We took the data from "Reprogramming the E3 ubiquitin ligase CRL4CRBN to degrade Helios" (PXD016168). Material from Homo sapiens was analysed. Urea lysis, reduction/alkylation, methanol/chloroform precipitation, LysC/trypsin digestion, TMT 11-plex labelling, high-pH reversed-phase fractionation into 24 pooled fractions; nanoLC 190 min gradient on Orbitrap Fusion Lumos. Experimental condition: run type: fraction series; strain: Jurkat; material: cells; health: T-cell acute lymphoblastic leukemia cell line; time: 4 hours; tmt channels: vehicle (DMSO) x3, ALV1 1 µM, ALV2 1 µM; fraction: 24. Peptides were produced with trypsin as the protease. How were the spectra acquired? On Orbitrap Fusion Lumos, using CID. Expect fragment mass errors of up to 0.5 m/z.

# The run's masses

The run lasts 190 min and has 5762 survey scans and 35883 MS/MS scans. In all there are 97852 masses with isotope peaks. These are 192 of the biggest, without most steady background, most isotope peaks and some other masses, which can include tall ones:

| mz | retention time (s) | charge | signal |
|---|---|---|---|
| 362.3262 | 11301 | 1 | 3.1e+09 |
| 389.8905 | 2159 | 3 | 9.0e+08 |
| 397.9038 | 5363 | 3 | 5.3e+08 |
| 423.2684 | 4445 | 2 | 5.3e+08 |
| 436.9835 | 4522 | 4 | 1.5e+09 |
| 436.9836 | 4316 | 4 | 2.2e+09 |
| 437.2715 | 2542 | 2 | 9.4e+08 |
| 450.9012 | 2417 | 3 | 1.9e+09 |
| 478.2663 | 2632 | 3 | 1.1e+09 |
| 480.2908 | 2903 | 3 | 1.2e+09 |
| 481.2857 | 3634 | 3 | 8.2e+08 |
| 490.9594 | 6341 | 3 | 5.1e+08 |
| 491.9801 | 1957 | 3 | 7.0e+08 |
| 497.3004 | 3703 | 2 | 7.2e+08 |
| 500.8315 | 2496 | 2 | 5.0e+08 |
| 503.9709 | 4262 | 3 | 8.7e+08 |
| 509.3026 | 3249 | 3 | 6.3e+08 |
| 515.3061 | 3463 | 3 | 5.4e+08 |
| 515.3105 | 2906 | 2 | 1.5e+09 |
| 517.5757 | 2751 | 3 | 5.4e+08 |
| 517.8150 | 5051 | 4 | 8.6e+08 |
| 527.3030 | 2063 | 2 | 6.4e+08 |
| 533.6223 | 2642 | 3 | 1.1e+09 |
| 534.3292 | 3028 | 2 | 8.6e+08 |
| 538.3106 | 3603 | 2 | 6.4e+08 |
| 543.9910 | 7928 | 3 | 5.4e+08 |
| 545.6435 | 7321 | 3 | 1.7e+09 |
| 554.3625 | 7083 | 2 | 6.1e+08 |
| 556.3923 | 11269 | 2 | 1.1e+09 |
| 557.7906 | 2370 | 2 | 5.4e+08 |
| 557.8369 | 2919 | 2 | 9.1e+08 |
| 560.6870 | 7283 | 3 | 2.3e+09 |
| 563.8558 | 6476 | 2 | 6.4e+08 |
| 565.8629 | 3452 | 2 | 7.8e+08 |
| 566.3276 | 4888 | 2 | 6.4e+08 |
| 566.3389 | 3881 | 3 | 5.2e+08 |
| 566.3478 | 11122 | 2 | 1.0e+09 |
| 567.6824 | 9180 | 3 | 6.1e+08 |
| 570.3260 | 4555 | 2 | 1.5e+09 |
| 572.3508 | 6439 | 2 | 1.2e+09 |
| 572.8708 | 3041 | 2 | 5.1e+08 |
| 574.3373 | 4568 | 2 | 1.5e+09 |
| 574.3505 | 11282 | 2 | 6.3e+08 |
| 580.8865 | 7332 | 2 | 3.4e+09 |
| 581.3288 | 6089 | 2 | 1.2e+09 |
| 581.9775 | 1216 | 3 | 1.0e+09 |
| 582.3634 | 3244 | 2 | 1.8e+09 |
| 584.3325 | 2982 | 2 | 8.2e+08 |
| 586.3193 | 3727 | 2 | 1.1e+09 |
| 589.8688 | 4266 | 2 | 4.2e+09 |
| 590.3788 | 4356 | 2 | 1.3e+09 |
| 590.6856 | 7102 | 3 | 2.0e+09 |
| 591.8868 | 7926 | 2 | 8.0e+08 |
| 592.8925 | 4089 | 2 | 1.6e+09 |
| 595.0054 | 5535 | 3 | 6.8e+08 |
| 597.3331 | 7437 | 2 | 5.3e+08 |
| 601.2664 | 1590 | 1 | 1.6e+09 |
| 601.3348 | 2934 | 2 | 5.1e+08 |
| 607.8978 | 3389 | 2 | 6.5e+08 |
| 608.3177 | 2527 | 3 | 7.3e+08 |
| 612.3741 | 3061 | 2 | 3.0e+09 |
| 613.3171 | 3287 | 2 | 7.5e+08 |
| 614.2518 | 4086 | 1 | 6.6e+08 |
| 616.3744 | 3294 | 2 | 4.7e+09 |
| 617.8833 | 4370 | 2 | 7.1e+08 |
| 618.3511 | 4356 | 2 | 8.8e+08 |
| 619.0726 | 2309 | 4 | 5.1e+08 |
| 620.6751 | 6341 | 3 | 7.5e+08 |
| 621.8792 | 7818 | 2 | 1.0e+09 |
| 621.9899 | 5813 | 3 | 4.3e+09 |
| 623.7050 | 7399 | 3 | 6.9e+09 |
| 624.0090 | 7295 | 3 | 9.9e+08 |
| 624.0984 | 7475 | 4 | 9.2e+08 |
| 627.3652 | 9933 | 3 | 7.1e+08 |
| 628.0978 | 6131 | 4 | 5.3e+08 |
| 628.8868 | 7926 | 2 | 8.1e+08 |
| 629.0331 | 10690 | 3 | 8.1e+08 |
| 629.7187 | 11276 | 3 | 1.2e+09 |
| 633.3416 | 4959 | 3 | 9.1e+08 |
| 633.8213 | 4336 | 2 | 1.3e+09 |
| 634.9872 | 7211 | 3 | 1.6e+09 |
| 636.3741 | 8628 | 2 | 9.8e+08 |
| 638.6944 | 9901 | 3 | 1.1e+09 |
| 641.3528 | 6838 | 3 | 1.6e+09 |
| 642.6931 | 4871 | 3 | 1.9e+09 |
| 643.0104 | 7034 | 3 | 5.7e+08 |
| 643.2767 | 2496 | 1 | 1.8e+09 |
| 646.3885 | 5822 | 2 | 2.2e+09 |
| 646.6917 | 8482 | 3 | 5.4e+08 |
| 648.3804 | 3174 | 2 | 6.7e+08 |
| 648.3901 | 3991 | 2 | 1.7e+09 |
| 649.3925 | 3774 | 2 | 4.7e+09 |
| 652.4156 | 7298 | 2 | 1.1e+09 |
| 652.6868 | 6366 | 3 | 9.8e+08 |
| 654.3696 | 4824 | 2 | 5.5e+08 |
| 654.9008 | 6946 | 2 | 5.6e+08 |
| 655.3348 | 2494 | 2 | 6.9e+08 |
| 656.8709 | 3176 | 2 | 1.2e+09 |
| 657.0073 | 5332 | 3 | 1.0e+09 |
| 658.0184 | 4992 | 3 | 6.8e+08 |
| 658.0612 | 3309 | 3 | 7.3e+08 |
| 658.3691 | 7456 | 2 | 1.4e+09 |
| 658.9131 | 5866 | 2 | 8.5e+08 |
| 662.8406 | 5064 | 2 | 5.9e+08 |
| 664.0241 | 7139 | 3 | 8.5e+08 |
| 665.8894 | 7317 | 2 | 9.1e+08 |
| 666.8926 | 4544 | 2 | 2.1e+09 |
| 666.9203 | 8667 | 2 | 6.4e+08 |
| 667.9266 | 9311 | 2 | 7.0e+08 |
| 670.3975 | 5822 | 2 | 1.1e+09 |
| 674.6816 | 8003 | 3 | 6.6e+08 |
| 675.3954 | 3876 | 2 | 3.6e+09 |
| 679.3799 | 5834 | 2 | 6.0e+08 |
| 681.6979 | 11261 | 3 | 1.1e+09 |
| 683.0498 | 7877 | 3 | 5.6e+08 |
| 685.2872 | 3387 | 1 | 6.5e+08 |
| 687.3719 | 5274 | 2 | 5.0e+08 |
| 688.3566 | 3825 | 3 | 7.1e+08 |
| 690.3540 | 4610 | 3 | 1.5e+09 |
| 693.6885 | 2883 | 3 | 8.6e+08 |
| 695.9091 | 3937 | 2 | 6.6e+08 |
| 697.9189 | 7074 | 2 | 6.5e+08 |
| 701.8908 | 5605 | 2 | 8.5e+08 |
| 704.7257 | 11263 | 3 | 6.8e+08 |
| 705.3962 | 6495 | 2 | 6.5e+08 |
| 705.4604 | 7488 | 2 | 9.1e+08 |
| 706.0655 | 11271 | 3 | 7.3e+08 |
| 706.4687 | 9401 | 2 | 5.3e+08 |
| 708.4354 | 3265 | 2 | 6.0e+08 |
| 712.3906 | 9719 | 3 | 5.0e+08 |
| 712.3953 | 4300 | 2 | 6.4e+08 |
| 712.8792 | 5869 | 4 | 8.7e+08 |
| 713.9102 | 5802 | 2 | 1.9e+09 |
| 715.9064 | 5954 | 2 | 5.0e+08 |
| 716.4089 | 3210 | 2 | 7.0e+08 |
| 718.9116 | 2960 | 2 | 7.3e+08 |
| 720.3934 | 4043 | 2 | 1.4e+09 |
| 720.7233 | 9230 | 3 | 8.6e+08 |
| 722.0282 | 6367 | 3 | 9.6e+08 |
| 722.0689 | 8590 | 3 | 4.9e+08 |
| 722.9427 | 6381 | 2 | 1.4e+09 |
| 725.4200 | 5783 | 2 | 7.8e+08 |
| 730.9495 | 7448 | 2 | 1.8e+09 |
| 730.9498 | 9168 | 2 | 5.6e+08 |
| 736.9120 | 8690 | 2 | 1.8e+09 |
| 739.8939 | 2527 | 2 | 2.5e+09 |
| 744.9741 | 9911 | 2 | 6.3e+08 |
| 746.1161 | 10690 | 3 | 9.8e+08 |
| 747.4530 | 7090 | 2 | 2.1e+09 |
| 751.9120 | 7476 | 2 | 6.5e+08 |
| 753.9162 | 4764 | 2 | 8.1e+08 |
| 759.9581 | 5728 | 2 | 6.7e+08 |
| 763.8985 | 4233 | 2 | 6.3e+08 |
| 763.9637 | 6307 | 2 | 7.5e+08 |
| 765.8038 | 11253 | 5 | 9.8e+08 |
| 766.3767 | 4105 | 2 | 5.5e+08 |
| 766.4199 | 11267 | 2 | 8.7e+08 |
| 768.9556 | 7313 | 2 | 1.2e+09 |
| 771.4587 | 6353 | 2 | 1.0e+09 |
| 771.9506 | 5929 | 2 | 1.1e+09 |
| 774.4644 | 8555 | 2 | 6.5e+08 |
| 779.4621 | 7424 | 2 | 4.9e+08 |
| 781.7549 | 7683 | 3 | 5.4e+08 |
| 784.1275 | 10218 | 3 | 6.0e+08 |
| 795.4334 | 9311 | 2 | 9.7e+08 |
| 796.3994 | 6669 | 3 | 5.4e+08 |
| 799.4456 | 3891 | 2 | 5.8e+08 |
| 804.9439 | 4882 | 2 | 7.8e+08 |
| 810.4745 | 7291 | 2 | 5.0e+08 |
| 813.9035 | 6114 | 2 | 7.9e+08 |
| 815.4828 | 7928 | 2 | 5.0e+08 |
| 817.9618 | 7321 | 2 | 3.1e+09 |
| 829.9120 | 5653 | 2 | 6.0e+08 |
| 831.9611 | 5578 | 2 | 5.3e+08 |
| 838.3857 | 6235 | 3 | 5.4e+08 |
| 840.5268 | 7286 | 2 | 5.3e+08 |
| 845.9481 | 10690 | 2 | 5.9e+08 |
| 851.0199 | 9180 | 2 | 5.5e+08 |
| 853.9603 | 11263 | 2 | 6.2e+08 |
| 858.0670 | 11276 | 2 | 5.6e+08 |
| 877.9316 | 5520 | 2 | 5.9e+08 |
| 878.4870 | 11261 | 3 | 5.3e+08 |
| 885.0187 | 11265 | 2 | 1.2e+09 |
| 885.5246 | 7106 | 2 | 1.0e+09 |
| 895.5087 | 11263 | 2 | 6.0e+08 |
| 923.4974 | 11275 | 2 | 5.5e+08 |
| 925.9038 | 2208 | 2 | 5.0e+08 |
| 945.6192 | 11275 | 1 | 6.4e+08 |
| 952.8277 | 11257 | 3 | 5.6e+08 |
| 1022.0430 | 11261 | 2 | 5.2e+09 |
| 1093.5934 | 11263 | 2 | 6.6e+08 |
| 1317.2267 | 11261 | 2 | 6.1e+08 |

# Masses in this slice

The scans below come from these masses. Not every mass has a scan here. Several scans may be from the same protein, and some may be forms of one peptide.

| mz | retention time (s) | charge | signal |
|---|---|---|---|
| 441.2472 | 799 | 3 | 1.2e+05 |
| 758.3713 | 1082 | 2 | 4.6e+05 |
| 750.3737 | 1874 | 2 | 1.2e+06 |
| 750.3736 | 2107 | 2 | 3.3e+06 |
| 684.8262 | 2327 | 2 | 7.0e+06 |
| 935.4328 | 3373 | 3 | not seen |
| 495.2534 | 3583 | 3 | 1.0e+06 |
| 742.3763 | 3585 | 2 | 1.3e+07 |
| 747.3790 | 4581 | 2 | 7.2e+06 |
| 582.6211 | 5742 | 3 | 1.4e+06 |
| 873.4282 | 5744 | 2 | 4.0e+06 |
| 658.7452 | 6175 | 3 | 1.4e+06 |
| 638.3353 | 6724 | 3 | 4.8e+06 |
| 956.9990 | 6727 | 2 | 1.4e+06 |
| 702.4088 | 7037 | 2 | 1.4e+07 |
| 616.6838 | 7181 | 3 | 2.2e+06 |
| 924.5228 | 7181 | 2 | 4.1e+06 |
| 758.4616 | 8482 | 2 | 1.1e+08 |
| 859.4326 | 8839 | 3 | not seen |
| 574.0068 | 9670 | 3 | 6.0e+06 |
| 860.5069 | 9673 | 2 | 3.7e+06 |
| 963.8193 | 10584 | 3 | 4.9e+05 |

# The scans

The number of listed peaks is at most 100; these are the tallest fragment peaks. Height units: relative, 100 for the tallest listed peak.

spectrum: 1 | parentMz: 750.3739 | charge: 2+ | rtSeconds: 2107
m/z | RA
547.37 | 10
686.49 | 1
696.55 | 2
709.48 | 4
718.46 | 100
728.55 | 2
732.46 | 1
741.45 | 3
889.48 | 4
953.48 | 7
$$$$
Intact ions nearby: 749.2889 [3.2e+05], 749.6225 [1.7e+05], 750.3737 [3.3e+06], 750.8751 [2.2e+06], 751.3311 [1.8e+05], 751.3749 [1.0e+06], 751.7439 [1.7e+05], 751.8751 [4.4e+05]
Match: [+229.1629]-TMATM[+15.9949]GDTLASR
Reliability: doubtful, 30%
Other candidates: [+229.1629]-TM[+15.9949]ATMGDTLASR (doubtful, 30%)
Protein: Protein transport protein Sec16A (SEC16A, O15027), if the peptide is right
Annotated peaks (first sequence): 547.37 y5 | 953.48 b7 | 741.45 precursor-H2O²⁺

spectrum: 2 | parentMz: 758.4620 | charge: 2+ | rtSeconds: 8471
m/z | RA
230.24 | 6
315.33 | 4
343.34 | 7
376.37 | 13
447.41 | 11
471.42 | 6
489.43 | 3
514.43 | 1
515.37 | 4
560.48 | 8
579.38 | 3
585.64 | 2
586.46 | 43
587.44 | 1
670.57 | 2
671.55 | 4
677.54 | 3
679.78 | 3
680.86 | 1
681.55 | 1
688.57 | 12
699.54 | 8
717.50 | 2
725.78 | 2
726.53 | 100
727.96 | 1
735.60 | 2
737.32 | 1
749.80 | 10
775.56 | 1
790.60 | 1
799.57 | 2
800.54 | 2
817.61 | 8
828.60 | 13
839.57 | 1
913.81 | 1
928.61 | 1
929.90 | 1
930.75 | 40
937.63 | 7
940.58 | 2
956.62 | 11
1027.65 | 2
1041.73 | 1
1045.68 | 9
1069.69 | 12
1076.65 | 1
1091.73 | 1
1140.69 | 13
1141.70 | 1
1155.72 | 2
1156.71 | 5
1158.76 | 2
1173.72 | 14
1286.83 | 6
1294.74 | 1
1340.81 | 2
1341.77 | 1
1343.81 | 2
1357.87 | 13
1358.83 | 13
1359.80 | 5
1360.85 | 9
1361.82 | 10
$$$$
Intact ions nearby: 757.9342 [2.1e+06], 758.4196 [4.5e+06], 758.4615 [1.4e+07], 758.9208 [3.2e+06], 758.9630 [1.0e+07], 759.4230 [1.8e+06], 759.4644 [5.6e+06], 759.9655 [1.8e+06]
Match: [+229.1629]-IQDLEQLAK[+229.1629]
Reliability: confident, 99%
Protein: Vesicle transport protein SEC20 (BNIP1, Q12981)
Annotated peaks: 586.46 b3 | 930.75 y6 | 1173.72 y8 | 376.37 y1 | 828.60 b5 | 1140.69 b8 | 1069.69 b7 | 688.57 y4 | 956.62 b6 | 447.41 y2 | 749.80 precursor-H2O²⁺ | 1045.68 y7 | 817.61 y5 | 560.48 y3 | 699.54 b4 | 343.34 b1 | 471.42 b2 | 1156.71 y8-NH3 | 315.33 a1 | 1027.65 y7-H2O | 1155.72 y8-H2O | 1141.70 b8 isotope | 587.44 b3 isotope | 681.55 b4-H2O

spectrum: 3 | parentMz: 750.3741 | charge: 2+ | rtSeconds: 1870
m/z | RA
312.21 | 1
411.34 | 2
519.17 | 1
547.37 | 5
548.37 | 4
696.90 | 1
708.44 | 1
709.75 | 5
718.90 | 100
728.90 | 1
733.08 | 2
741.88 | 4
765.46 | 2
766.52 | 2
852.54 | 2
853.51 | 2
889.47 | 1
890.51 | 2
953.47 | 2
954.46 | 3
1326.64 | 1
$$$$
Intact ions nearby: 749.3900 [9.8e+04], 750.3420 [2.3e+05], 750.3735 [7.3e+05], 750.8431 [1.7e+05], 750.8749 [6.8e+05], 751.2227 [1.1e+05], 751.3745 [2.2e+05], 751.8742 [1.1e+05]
Match: [+229.1629]-TMATM[+15.9949]GDTLASR
Reliability: doubtful, 35%
Other candidates: [+229.1629]-TM[+15.9949]ATMGDTLASR (doubtful, 25%)
Protein: Protein transport protein Sec16A (SEC16A, O15027), if the peptide is right
Annotated peaks (first sequence): 718.90 y7 | 547.37 y5 | 953.47 b7

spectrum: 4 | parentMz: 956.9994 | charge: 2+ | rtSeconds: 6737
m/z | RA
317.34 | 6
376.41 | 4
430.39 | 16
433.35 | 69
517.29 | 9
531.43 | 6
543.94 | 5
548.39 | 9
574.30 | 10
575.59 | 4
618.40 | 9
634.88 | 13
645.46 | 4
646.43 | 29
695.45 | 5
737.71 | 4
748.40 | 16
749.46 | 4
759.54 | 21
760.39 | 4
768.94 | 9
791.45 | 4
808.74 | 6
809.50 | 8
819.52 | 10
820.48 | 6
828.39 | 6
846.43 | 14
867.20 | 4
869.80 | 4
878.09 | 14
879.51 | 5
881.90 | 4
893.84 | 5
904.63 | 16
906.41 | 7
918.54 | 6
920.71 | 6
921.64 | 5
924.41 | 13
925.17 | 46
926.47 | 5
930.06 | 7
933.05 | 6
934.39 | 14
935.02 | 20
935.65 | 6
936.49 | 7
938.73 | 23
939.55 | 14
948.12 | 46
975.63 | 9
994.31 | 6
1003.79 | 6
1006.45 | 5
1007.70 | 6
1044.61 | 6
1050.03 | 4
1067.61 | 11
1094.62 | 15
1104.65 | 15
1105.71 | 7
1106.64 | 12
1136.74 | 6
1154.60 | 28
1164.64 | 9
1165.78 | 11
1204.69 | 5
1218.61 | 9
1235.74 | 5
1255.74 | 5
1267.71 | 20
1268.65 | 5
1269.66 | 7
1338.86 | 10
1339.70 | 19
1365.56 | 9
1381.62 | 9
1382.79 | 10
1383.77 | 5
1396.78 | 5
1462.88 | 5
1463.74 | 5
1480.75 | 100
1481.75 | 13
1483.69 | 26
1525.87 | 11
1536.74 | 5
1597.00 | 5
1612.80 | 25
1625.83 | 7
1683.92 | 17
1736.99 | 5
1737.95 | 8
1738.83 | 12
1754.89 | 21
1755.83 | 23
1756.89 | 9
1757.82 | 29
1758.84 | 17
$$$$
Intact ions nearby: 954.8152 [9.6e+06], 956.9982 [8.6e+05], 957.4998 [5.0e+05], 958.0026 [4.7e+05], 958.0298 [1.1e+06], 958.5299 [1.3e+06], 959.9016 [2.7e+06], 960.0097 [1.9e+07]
Match: [+229.1629]-SLSELSEENFDGK[+229.1629]
Reliability: confident, 99%
Protein: Protein transport protein Sec16A (SEC16A, O15027)
Annotated peaks: 1480.75 b11 | 433.35 y2 | 948.12 precursor-H2O²⁺ | 646.43 b4 | 1154.60 y8 | 1483.69 y11 | 759.54 b5 | 1267.71 y9 | 430.39 b2 | 1104.65 b8 | 846.43 b6 | 1481.75 b11 isotope | 1067.61 y7 | 1218.61 b9 | 975.63 b7 | 618.40 a4 | 548.39 y3 | 517.29 b3 | 809.50 y5 | 1105.71 b8 isotope | 317.34 b1 | 531.43 y3-NH3 | 1136.74 y8-H2O | 1268.65 y9 isotope | 1597.00 y12 | 1462.88 b11-H2O | 695.45 y4 | 1396.78 y10 | 760.39 b5 isotope | 791.45 y5-H2O | 376.41 y1

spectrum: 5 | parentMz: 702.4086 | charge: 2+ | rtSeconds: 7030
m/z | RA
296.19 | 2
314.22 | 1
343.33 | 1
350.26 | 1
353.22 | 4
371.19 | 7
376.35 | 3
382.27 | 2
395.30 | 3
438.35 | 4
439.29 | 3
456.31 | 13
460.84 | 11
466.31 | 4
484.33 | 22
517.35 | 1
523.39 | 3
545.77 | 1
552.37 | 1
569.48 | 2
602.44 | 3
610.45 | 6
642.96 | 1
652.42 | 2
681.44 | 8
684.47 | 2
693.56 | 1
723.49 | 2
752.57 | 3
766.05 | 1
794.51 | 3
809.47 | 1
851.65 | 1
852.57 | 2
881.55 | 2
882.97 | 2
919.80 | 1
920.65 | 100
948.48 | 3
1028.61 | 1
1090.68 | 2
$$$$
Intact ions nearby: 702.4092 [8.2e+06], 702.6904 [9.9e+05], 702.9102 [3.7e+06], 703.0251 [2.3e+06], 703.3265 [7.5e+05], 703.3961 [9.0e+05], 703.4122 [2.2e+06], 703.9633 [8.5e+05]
Match: EALGIPAAASFK[+229.1629]
Reliability: confident, 99%
Protein: Bifunctional purine biosynthesis protein ATIC (ATIC, P31939)
Annotated peaks: 920.65 y7 | 484.33 b5 | 456.31 a5 | 460.84 y7²⁺ | 681.44 y4 | 371.19 b4 | 610.45 y3 | 353.22 b4-H2O | 466.31 b5-H2O | 376.35 y1 | 523.39 y2 | 602.44 y10²⁺ | 752.57 y5 | 794.51 b9 | 652.42 b7 | 296.19 b3-H2O | 723.49 b8 | 881.55 b10 | 1028.61 b11

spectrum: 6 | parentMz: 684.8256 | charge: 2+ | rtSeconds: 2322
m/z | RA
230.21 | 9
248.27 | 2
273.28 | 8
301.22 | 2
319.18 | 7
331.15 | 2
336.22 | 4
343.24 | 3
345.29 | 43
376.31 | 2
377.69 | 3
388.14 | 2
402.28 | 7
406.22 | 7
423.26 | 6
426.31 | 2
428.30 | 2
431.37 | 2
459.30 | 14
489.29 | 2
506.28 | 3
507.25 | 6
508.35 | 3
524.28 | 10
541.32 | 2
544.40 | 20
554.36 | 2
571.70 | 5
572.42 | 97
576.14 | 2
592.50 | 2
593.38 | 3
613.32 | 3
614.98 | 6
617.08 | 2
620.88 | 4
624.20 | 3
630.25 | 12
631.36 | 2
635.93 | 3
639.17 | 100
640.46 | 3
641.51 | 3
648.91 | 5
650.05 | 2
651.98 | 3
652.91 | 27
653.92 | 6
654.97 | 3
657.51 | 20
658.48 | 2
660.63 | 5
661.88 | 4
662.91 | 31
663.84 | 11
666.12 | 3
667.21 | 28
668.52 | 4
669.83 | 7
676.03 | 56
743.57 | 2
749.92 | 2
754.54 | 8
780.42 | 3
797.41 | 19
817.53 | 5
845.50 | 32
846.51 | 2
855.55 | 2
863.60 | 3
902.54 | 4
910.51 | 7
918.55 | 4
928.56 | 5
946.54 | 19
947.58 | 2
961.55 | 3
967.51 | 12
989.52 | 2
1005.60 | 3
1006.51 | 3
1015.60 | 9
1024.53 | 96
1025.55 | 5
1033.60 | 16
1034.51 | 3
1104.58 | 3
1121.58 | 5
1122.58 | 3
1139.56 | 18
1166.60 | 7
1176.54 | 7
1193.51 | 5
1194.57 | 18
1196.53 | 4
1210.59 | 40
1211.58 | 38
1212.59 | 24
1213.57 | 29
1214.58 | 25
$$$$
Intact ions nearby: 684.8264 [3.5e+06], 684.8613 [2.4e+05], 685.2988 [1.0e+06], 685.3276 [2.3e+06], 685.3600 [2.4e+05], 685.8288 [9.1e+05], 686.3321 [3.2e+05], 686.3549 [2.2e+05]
Match: [+229.1629]-DGGLIC[+57.0215]TSC[+57.0215]R[+0.9840]
Reliability: fairly confident, 90%
Protein: Coronin-1A (CORO1A, P31146)
Annotated peaks: 572.42 b4 | 1024.53 y9 | 676.03 precursor-H2O²⁺ | 345.29 b1 | 845.50 b6 | 667.21 y5-NH3 | 657.51 a5 | 544.40 a4 | 797.41 y6 | 946.54 b7 | 1033.60 b8 | 459.30 b3 | 967.51 y8 | 524.28 y4 | 1015.60 b8-H2O | 910.51 y7 | 406.22 y3-NH3 | 402.28 b2 | 319.18 y2-NH3 | 423.26 y3 | 507.25 y4-NH3 | 928.56 b7-H2O | 1025.55 y9 isotope | 817.53 a6 | 336.22 y2 | 918.55 a7 | 1034.51 b8 isotope | 506.28 y4-H2O | 1006.51 y9-H2O | 1005.60 a8 | 780.42 y6-NH3 | 846.51 b6 isotope | 947.58 b7 isotope | 431.37 a3 | 554.36 b4-H2O

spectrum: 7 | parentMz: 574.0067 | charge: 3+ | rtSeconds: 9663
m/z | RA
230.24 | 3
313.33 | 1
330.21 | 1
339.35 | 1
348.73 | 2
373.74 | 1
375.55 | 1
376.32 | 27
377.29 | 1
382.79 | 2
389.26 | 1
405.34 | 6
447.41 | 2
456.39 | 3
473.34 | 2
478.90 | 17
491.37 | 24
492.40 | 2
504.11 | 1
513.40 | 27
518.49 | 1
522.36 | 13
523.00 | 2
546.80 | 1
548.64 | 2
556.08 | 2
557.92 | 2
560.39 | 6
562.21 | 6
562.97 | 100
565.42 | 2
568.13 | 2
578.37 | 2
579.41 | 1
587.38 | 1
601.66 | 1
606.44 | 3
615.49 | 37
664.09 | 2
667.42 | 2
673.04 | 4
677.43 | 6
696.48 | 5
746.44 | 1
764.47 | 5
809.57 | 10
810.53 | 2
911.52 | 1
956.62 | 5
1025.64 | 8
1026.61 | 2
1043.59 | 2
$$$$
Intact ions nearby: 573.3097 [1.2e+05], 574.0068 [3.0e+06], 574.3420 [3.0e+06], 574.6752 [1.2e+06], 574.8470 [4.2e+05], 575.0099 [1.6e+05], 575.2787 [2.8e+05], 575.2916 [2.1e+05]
Match: [+229.1629]-PGQLALFSVSDK[+229.1629]
Reliability: confident, 99%
Protein: Bifunctional purine biosynthesis protein ATIC (ATIC, P31939)
Annotated peaks: 562.97 b9-H2O²⁺ | 615.49 b10²⁺ | 376.32 y1 | 491.37 y2 | 478.90 b7²⁺ | 522.36 b8²⁺ | 809.57 b6 | 1025.64 b8-H2O | 405.34 b6²⁺ | 677.43 y4 | 560.39 y3-H2O | 956.62 b7 | 764.47 y5 | 696.48 b5 | 673.04 b11²⁺ | 606.44 b10-H2O²⁺ | 456.39 y6²⁺ | 447.41 y6-H2O²⁺ | 578.37 y3 | 473.34 y2-H2O | 568.13 precursor-H2O³⁺ | 492.40 y2 isotope | 810.53 b6 isotope | 377.29 y1 isotope | 911.52 y6

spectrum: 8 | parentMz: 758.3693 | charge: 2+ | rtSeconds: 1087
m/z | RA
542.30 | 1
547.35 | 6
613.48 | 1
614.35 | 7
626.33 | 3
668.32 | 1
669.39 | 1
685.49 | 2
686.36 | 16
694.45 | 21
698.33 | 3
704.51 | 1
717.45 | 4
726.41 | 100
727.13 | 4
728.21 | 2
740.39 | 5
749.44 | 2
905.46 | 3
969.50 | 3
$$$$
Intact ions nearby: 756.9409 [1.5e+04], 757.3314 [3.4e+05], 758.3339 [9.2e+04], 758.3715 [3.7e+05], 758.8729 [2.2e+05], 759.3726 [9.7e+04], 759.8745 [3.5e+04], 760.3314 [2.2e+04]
Match: [+229.1629]-TM[+15.9949]ATM[+15.9949]GDTLASR
Reliability: tentative, 60%
Protein: Protein transport protein Sec16A (SEC16A, O15027), if the peptide is right
Annotated peaks: 547.35 y5 | 969.50 b7 | 749.44 precursor-H2O²⁺

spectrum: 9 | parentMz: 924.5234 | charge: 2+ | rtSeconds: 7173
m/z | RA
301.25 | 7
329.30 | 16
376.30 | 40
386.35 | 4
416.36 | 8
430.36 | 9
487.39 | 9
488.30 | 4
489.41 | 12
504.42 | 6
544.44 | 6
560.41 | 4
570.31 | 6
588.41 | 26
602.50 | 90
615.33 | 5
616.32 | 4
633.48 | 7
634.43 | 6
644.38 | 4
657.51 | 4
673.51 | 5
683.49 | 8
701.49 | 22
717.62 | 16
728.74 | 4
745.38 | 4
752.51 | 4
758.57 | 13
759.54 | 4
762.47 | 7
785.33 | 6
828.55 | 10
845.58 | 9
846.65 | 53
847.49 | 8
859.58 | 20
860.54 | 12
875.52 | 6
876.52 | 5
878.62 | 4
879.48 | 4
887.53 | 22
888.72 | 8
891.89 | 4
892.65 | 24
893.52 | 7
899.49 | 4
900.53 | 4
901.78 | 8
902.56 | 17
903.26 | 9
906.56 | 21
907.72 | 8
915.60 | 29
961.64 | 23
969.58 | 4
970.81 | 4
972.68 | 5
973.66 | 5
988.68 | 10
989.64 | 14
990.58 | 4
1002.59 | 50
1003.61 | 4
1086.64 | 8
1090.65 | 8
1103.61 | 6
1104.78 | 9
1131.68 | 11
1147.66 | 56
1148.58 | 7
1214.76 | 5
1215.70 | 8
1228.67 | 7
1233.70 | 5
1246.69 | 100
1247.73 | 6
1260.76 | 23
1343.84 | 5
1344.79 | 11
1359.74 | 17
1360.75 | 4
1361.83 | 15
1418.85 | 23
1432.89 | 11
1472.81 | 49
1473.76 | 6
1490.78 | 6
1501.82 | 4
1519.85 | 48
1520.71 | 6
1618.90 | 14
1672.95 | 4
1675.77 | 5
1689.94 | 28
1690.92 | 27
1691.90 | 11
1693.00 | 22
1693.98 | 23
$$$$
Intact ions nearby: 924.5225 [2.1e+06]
Match: [+229.1629]-VTGTIGEDEDLIK[+229.1629]
Reliability: confident, 99%
Protein: Bifunctional purine biosynthesis protein ATIC (ATIC, P31939)
Annotated peaks: 1246.69 b10 | 602.50 y3 | 1147.66 y8 | 846.65 y5 | 1002.59 b8 | 1472.81 b12 | 1519.85 y12 | 376.30 y1 | 915.60 precursor-H2O²⁺ | 588.41 b4 | 961.64 y6 | 1418.85 y11 | 1260.76 y9 | 887.53 b7 | 701.49 b5 | 859.58 a7 | 1359.74 b11 | 329.30 b1 | 717.62 y4 | 1361.83 y10 | 758.57 b6 | 489.41 y2 | 1131.68 b9 | 1344.79 y10-NH3 | 828.55 y5-H2O | 487.39 b3 | 430.36 b2 | 1090.65 y7 | 888.72 b7 isotope | 683.49 b5-H2O | 847.49 y5 isotope | 1228.67 b10-H2O | 301.25 a1 | 1148.58 y8 isotope | 570.31 b4-H2O | 1520.71 y12 isotope | 1473.76 b12 isotope | 1247.73 b10 isotope | 1103.61 a9 | 673.51 a5 | 1343.84 y10-H2O | 1003.61 b8 isotope | 488.30 b3 isotope | 759.54 b6 isotope | 1360.75 b11 isotope | 1501.82 y12-H2O | 560.41 a4

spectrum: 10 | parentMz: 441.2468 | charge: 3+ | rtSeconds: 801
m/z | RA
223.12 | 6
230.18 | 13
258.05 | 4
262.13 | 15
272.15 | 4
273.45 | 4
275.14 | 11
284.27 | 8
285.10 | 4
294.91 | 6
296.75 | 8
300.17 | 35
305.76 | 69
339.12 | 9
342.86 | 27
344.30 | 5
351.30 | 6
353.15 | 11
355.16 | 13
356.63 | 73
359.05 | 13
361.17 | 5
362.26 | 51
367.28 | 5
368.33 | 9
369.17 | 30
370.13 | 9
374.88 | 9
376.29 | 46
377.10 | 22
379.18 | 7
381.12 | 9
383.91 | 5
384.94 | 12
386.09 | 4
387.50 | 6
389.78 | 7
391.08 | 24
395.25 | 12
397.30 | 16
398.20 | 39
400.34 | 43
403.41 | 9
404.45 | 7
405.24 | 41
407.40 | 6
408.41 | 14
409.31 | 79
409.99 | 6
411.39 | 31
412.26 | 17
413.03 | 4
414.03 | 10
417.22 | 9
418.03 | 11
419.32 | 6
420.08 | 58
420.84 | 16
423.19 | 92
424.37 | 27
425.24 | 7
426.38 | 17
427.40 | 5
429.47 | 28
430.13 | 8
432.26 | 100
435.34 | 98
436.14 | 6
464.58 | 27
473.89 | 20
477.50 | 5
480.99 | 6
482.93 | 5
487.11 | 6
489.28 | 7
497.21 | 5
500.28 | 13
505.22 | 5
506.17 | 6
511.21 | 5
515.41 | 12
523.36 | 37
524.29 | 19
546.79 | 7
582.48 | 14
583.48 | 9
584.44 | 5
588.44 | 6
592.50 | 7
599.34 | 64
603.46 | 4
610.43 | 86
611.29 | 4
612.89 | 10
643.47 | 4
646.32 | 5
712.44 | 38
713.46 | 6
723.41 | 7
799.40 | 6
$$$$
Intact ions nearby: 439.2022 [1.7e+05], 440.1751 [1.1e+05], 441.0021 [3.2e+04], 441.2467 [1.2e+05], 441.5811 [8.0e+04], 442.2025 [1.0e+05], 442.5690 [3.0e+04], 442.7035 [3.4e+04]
Match: HHPQVLSM[+15.9949]K[+229.1629]
Reliability: confident, 99%
Protein: Bifunctional purine biosynthesis protein ATIC (ATIC, P31939)
Annotated peaks: 435.34 precursor-H2O³⁺ | 610.43 y3 | 356.63 b6²⁺ | 305.76 y3²⁺ | 599.34 b5 | 362.26 y4²⁺ | 376.29 y1 | 400.34 b7²⁺ | 712.44 b6 | 523.36 y2 | 300.17 b5²⁺ | 473.89 b8²⁺ | 500.28 b4 | 275.14 b2 | 723.41 y4 | 713.46 b6 isotope | 799.40 b7 | 611.29 y3 isotope

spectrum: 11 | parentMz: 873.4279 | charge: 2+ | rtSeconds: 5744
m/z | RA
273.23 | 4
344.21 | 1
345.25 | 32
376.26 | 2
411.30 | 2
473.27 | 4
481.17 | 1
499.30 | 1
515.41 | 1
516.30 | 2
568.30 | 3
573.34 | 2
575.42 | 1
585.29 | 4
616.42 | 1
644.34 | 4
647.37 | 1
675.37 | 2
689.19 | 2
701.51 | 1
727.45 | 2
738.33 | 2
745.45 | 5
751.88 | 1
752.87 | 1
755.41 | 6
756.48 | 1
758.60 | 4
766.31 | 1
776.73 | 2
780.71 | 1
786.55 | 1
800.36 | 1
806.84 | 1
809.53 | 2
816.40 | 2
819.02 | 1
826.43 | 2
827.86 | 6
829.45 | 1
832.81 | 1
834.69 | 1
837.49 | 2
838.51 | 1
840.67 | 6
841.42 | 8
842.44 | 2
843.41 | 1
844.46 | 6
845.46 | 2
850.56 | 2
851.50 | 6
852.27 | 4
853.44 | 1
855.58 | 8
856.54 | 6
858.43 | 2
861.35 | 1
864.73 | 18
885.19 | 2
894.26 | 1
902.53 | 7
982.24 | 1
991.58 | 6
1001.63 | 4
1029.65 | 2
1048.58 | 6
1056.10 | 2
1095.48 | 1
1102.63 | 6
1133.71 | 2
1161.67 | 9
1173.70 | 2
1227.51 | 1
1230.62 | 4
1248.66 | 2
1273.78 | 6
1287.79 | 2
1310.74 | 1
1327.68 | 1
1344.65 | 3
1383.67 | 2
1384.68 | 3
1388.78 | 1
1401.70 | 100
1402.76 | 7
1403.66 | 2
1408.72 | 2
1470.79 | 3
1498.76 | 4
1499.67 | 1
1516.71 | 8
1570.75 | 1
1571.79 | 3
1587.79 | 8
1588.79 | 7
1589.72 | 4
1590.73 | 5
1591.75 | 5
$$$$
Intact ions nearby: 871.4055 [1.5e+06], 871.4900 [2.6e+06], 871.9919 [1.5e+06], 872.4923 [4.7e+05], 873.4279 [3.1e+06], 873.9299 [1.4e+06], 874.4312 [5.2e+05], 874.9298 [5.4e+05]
Match: [+229.1629]-N[+0.9840]GNGATVFGISC[+57.0215]YR
Reliability: confident, 98%
Protein: Late secretory pathway protein AVL9 homolog (AVL9, Q8NBF6)
Annotated peaks: 1401.70 y13 | 345.25 b1 | 864.73 precursor-H2O²⁺ | 1161.67 b10 | 1402.76 y13 isotope | 902.53 y7 | 844.46 b7 | 991.58 b8 | 1048.58 b9 | 755.41 y6 | 1102.63 y9 | 745.45 b6 | 585.29 y4 | 1001.63 y8 | 644.34 b5 | 1384.68 y13-NH3 | 1571.79 b13 | 568.30 y4-NH3 | 1344.65 y12 | 1383.67 y13-H2O | 826.43 b7-H2O | 845.46 b7 isotope | 727.45 b6-H2O | 1248.66 b11 | 1408.72 b12 | 756.48 y6 isotope

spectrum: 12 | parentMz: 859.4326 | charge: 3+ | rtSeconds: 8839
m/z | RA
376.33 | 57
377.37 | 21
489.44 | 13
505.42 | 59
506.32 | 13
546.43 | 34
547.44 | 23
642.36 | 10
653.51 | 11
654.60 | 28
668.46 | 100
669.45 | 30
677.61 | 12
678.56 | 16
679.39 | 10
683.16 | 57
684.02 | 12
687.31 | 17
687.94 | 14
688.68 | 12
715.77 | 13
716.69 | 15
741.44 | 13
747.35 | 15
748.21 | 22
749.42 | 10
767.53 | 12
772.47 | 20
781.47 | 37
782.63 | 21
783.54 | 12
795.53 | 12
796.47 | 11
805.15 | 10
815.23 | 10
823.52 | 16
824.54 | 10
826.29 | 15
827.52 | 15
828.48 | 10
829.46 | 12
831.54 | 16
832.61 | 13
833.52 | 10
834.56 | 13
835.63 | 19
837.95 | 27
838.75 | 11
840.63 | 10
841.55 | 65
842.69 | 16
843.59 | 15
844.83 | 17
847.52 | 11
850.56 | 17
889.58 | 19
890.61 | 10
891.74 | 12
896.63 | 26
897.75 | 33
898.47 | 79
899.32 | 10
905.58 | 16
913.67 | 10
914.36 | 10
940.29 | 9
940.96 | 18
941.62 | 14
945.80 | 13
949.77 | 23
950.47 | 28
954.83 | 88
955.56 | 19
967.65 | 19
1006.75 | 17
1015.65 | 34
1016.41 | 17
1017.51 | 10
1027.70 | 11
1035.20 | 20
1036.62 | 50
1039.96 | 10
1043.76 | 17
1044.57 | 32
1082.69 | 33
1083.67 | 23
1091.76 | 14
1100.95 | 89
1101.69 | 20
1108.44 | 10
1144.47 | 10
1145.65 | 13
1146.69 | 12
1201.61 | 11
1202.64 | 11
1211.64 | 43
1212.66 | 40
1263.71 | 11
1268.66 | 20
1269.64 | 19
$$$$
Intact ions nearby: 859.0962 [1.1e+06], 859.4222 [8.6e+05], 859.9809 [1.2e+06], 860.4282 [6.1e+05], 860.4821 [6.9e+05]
Match: not identified

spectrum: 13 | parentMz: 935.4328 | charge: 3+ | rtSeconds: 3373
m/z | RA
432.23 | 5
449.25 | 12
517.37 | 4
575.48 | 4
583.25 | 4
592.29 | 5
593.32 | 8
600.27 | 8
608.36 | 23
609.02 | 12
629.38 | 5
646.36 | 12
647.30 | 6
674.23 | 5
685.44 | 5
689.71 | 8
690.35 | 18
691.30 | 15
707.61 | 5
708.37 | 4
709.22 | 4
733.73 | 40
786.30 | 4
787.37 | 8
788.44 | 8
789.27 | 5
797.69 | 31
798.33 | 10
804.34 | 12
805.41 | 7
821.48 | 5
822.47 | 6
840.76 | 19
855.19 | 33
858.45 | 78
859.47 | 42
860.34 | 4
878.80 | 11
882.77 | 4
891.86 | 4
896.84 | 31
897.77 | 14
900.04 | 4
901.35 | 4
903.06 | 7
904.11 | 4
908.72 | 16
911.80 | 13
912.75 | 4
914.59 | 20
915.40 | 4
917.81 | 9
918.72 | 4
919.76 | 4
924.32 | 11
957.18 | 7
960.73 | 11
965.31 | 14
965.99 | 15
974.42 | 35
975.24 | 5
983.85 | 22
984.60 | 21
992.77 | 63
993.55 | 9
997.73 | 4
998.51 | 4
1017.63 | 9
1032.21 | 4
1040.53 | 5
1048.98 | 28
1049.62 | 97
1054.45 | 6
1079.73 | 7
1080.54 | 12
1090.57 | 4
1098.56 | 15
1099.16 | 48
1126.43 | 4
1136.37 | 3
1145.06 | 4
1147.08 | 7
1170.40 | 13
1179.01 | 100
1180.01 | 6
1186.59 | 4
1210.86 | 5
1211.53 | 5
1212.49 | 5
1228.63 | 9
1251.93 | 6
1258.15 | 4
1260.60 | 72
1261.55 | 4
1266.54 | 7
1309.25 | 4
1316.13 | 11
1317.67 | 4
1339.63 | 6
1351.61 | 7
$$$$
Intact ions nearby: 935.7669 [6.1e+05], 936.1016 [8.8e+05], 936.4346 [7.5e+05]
Match: NGNYC[+57.0215]VLQM[+15.9949]DQSYK[+229.1629]PDENEVR
Reliability: confident, 99%
Protein: Bifunctional purine biosynthesis protein ATIC (ATIC, P31939)
Annotated peaks: 1179.01 y17²⁺ | 858.45 y7 | 992.77 y14²⁺ | 859.47 y7 isotope | 733.73 y10²⁺ | 974.42 b14²⁺ | 855.19 y12²⁺ | 797.69 y11²⁺ | 1048.98 y15²⁺ | 608.36 y8²⁺ | 840.76 y18³⁺ | 690.35 b6-H2O or y9²⁺ | 1098.56 y16²⁺ | 646.36 y5 | 804.34 b7-NH3 | 449.25 b4 | 878.80 y19³⁺ | 805.41 b7-NH3 isotope | 647.30 y5 isotope | 1339.63 b11 | 1211.53 b10 | 821.48 b7 | 517.37 y4

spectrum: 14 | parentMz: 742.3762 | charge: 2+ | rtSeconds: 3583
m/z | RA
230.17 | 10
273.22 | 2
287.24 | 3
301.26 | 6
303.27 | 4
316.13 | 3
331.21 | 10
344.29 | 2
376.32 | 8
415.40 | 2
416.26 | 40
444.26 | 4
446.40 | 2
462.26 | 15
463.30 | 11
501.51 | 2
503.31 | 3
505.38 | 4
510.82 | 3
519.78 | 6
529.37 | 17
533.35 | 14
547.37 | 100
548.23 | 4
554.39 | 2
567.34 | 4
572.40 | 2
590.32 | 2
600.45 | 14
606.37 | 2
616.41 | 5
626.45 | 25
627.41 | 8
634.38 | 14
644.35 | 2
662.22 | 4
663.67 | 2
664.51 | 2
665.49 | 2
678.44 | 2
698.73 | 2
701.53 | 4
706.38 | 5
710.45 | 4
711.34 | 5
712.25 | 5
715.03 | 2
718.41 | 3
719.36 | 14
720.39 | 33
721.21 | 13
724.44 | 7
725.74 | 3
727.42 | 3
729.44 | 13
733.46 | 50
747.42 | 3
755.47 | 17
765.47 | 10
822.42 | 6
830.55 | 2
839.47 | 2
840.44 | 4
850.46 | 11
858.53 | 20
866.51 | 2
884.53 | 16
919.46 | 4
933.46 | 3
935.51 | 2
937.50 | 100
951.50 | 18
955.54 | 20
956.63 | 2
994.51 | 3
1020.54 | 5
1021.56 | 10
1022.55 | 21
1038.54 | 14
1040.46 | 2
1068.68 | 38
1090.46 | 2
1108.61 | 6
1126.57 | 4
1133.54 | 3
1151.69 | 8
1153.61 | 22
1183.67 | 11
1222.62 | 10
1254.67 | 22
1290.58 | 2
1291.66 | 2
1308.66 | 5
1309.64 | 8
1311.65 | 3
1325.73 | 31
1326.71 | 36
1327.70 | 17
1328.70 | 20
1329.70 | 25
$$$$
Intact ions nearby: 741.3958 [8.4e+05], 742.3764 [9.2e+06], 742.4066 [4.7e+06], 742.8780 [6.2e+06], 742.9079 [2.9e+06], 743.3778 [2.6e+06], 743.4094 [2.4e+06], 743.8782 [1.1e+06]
Match: [+229.1629]-TMATMGDTLASR
Reliability: confident, 99%
Protein: Protein transport protein Sec16A (SEC16A, O15027)
Annotated peaks: 547.37 y5 | 937.50 b7 | 733.46 precursor-H2O²⁺ | 1153.61 y11 | 1022.55 y10 | 951.50 y9 | 529.37 y5-H2O | 462.26 b2 | 634.38 b4 | 533.35 b3 | 1038.54 b8 | 719.36 y7 | 850.46 y8 | 1222.62 b10 | 331.21 b1 | 765.47 b5 | 1151.69 b9 | 1309.64 b11 | 822.42 b6 | 616.41 b4-H2O | 1020.54 b8-H2O | 919.46 b7-H2O | 505.38 a3 | 548.23 y5 isotope | 303.27 a1 | 444.26 b2-H2O | 933.46 y9-H2O | 316.13 y3-NH3 | 747.42 b5-H2O | 1133.54 b9-H2O | 1291.66 b11-H2O | 644.35 y6-H2O | 446.40 y4 | 606.37 a4

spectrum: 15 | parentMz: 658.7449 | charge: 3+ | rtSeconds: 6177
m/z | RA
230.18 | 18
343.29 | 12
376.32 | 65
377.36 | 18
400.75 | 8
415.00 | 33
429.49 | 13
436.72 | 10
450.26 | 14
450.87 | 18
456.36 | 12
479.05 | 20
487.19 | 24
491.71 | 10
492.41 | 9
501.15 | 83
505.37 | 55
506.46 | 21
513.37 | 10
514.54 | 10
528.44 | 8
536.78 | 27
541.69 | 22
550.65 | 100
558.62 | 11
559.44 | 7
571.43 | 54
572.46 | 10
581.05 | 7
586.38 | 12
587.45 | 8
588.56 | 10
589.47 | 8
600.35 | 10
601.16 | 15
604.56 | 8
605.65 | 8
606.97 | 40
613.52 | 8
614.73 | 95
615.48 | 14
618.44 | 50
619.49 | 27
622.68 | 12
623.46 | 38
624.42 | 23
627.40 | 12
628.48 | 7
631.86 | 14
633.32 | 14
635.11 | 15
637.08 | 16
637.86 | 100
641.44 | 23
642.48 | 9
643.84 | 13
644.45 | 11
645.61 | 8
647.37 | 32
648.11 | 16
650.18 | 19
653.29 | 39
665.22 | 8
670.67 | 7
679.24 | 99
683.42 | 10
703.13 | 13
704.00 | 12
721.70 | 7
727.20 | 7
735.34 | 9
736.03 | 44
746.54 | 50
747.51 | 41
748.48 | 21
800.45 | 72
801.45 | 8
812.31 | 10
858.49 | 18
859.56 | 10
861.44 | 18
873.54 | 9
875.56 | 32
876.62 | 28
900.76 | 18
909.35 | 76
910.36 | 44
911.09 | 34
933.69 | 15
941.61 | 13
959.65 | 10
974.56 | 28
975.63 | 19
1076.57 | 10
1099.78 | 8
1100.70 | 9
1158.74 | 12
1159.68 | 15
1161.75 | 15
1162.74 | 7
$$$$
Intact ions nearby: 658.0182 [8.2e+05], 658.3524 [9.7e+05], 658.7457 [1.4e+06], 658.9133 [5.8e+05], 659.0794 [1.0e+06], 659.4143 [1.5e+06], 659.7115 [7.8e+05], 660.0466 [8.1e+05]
Match: [+229.1629]-K[+229.1629]LQATVQELQ[+0.9840]K[+229.1629]
Reliability: confident, 99%
Protein: Coronin-1A (CORO1A, P31146)
Annotated peaks: 550.65 b6²⁺ | 637.86 y9²⁺ | 679.24 b8²⁺ | 614.73 b7²⁺ | 501.15 b5²⁺ | 800.45 b10²⁺ | 376.32 y1 | 505.37 y2 | 618.44 y3 | 747.51 y4 | 415.00 b3²⁺ | 875.56 y5 | 974.56 y6 | 748.48 y4 isotope | 506.46 y2 isotope | 975.63 y6 isotope | 377.36 y1 isotope | 1099.78 b6

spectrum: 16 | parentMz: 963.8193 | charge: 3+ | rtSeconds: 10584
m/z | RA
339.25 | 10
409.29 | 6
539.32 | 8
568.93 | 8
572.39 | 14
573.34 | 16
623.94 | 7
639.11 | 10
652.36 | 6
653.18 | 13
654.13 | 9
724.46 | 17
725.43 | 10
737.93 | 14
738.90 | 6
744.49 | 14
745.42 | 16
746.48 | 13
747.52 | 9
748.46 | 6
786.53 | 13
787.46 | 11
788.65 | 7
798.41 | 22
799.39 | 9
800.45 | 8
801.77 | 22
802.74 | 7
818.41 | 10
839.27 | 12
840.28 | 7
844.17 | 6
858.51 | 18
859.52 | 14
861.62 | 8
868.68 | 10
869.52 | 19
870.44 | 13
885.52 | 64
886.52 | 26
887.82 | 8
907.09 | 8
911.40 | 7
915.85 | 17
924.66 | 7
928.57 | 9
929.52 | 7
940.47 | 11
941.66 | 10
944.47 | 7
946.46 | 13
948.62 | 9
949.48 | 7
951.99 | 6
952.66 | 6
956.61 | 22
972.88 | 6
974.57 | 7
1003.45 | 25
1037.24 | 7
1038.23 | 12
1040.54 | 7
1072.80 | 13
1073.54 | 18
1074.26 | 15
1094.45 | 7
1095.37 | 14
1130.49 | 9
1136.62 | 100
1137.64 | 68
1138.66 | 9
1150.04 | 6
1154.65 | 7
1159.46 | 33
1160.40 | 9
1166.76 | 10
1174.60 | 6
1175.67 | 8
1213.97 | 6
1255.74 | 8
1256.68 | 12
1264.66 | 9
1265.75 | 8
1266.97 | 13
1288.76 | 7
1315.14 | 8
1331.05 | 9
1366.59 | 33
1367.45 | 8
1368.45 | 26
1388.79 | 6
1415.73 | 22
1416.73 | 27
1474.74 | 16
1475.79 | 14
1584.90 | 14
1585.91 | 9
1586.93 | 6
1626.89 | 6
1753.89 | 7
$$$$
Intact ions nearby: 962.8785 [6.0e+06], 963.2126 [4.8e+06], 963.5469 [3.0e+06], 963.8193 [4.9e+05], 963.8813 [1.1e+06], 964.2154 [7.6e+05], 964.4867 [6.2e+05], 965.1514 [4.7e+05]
Match: [+229.1629]-ANNN[+0.9840]AAVAPTTC[+57.0215]PLQPVTDPFAFSR
Reliability: doubtful, 35%
Other candidates: [+229.1629]-ANN[+0.9840]NAAVAPTTC[+57.0215]PLQPVTDPFAFSR (doubtful, 30%); [+229.1629]-AN[+0.9840]NNAAVAPTTC[+57.0215]PLQPVTDPFAFSR (doubtful, 30%)
Protein: Protein transport protein Sec16A (SEC16A, O15027)
Annotated peaks (first sequence): 1136.62 y10 | 1137.64 y10 isotope | 885.52 b7 | 886.52 b7 isotope | 1003.45 y18²⁺ | 1415.73 b12 | 956.61 b8 | 724.46 y6 | 1474.74 y13 | 737.93 y13²⁺ | 1475.79 y13 isotope | 786.53 b6 | 940.47 y8 | 725.43 y6 isotope | 868.68 y15²⁺ or b15-H2O²⁺ | 928.57 a8 | 1264.66 y11 | 1255.74 b11 | 1265.75 y11 isotope | 568.93 y10²⁺ | 1753.89 b15 | 1154.65 b10 | 409.29 y3

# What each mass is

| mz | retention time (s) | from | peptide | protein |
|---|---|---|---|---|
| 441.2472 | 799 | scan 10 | HHPQVLSM[+15.9949]K[+229.1629] | ATIC |
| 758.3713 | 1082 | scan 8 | [+229.1629]-TM[+15.9949]ATM[+15.9949]GDTLASR (uncertain) | SEC16A, if the peptide is right |
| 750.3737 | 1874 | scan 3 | [+229.1629]-TMATM[+15.9949]GDTLASR (only a guess) | SEC16A, if the peptide is right |
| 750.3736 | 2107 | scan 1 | [+229.1629]-TMATM[+15.9949]GDTLASR (only a guess) | SEC16A, if the peptide is right |
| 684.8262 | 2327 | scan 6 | [+229.1629]-DGGLIC[+57.0215]TSC[+57.0215]R[+0.9840] | CORO1A |
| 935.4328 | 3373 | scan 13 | NGNYC[+57.0215]VLQM[+15.9949]DQSYK[+229.1629]PDENEVR | ATIC |
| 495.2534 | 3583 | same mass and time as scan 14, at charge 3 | [+229.1629]-TMATMGDTLASR | SEC16A |
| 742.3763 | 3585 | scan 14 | [+229.1629]-TMATMGDTLASR | SEC16A |
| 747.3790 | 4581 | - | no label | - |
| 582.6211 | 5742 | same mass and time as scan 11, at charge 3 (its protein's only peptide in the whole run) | [+229.1629]-N[+0.9840]GNGATVFGISC[+57.0215]YR | AVL9 (rests on one peptide) |
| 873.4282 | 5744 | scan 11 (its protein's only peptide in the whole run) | [+229.1629]-N[+0.9840]GNGATVFGISC[+57.0215]YR | AVL9 (rests on one peptide) |
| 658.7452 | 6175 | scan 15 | [+229.1629]-K[+229.1629]LQATVQELQ[+0.9840]K[+229.1629] | CORO1A |
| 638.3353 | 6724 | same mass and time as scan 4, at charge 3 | [+229.1629]-SLSELSEENFDGK[+229.1629] | SEC16A |
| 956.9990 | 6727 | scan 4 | [+229.1629]-SLSELSEENFDGK[+229.1629] | SEC16A |
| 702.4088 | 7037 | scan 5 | EALGIPAAASFK[+229.1629] | ATIC |
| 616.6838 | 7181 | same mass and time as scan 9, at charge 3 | [+229.1629]-VTGTIGEDEDLIK[+229.1629] | ATIC |
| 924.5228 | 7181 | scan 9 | [+229.1629]-VTGTIGEDEDLIK[+229.1629] | ATIC |
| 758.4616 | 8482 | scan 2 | [+229.1629]-IQDLEQLAK[+229.1629] | BNIP1 |
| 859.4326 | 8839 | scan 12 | no label | - |
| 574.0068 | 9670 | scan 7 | [+229.1629]-PGQLALFSVSDK[+229.1629] | ATIC |
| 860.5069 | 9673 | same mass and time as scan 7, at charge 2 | [+229.1629]-PGQLALFSVSDK[+229.1629] | ATIC |
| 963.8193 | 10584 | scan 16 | [+229.1629]-ANNN[+0.9840]AAVAPTTC[+57.0215]PLQPVTDPFAFSR (site uncertain) | SEC16A |

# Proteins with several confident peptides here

- Scans 4, 14 and 16: 3 peptides of Protein transport protein Sec16A (SEC16A, O15027). These scans cover residues 35-59, 1722-1733 and 2037-2049 of its 2357 residues. Scans 1, 3 and 8 may belong here too.
- Scans 5, 7, 9, 10 and 13: 5 peptides of Bifunctional purine biosynthesis protein ATIC (ATIC, P31939). These scans cover residues 3-14, 255-266, 359-379, 469-477 and 495-507 of its 592 residues.
- Scans 6 and 15: 2 peptides of Coronin-1A (CORO1A, P31146). These scans cover residues 187-196 and 439-449 of its 461 residues.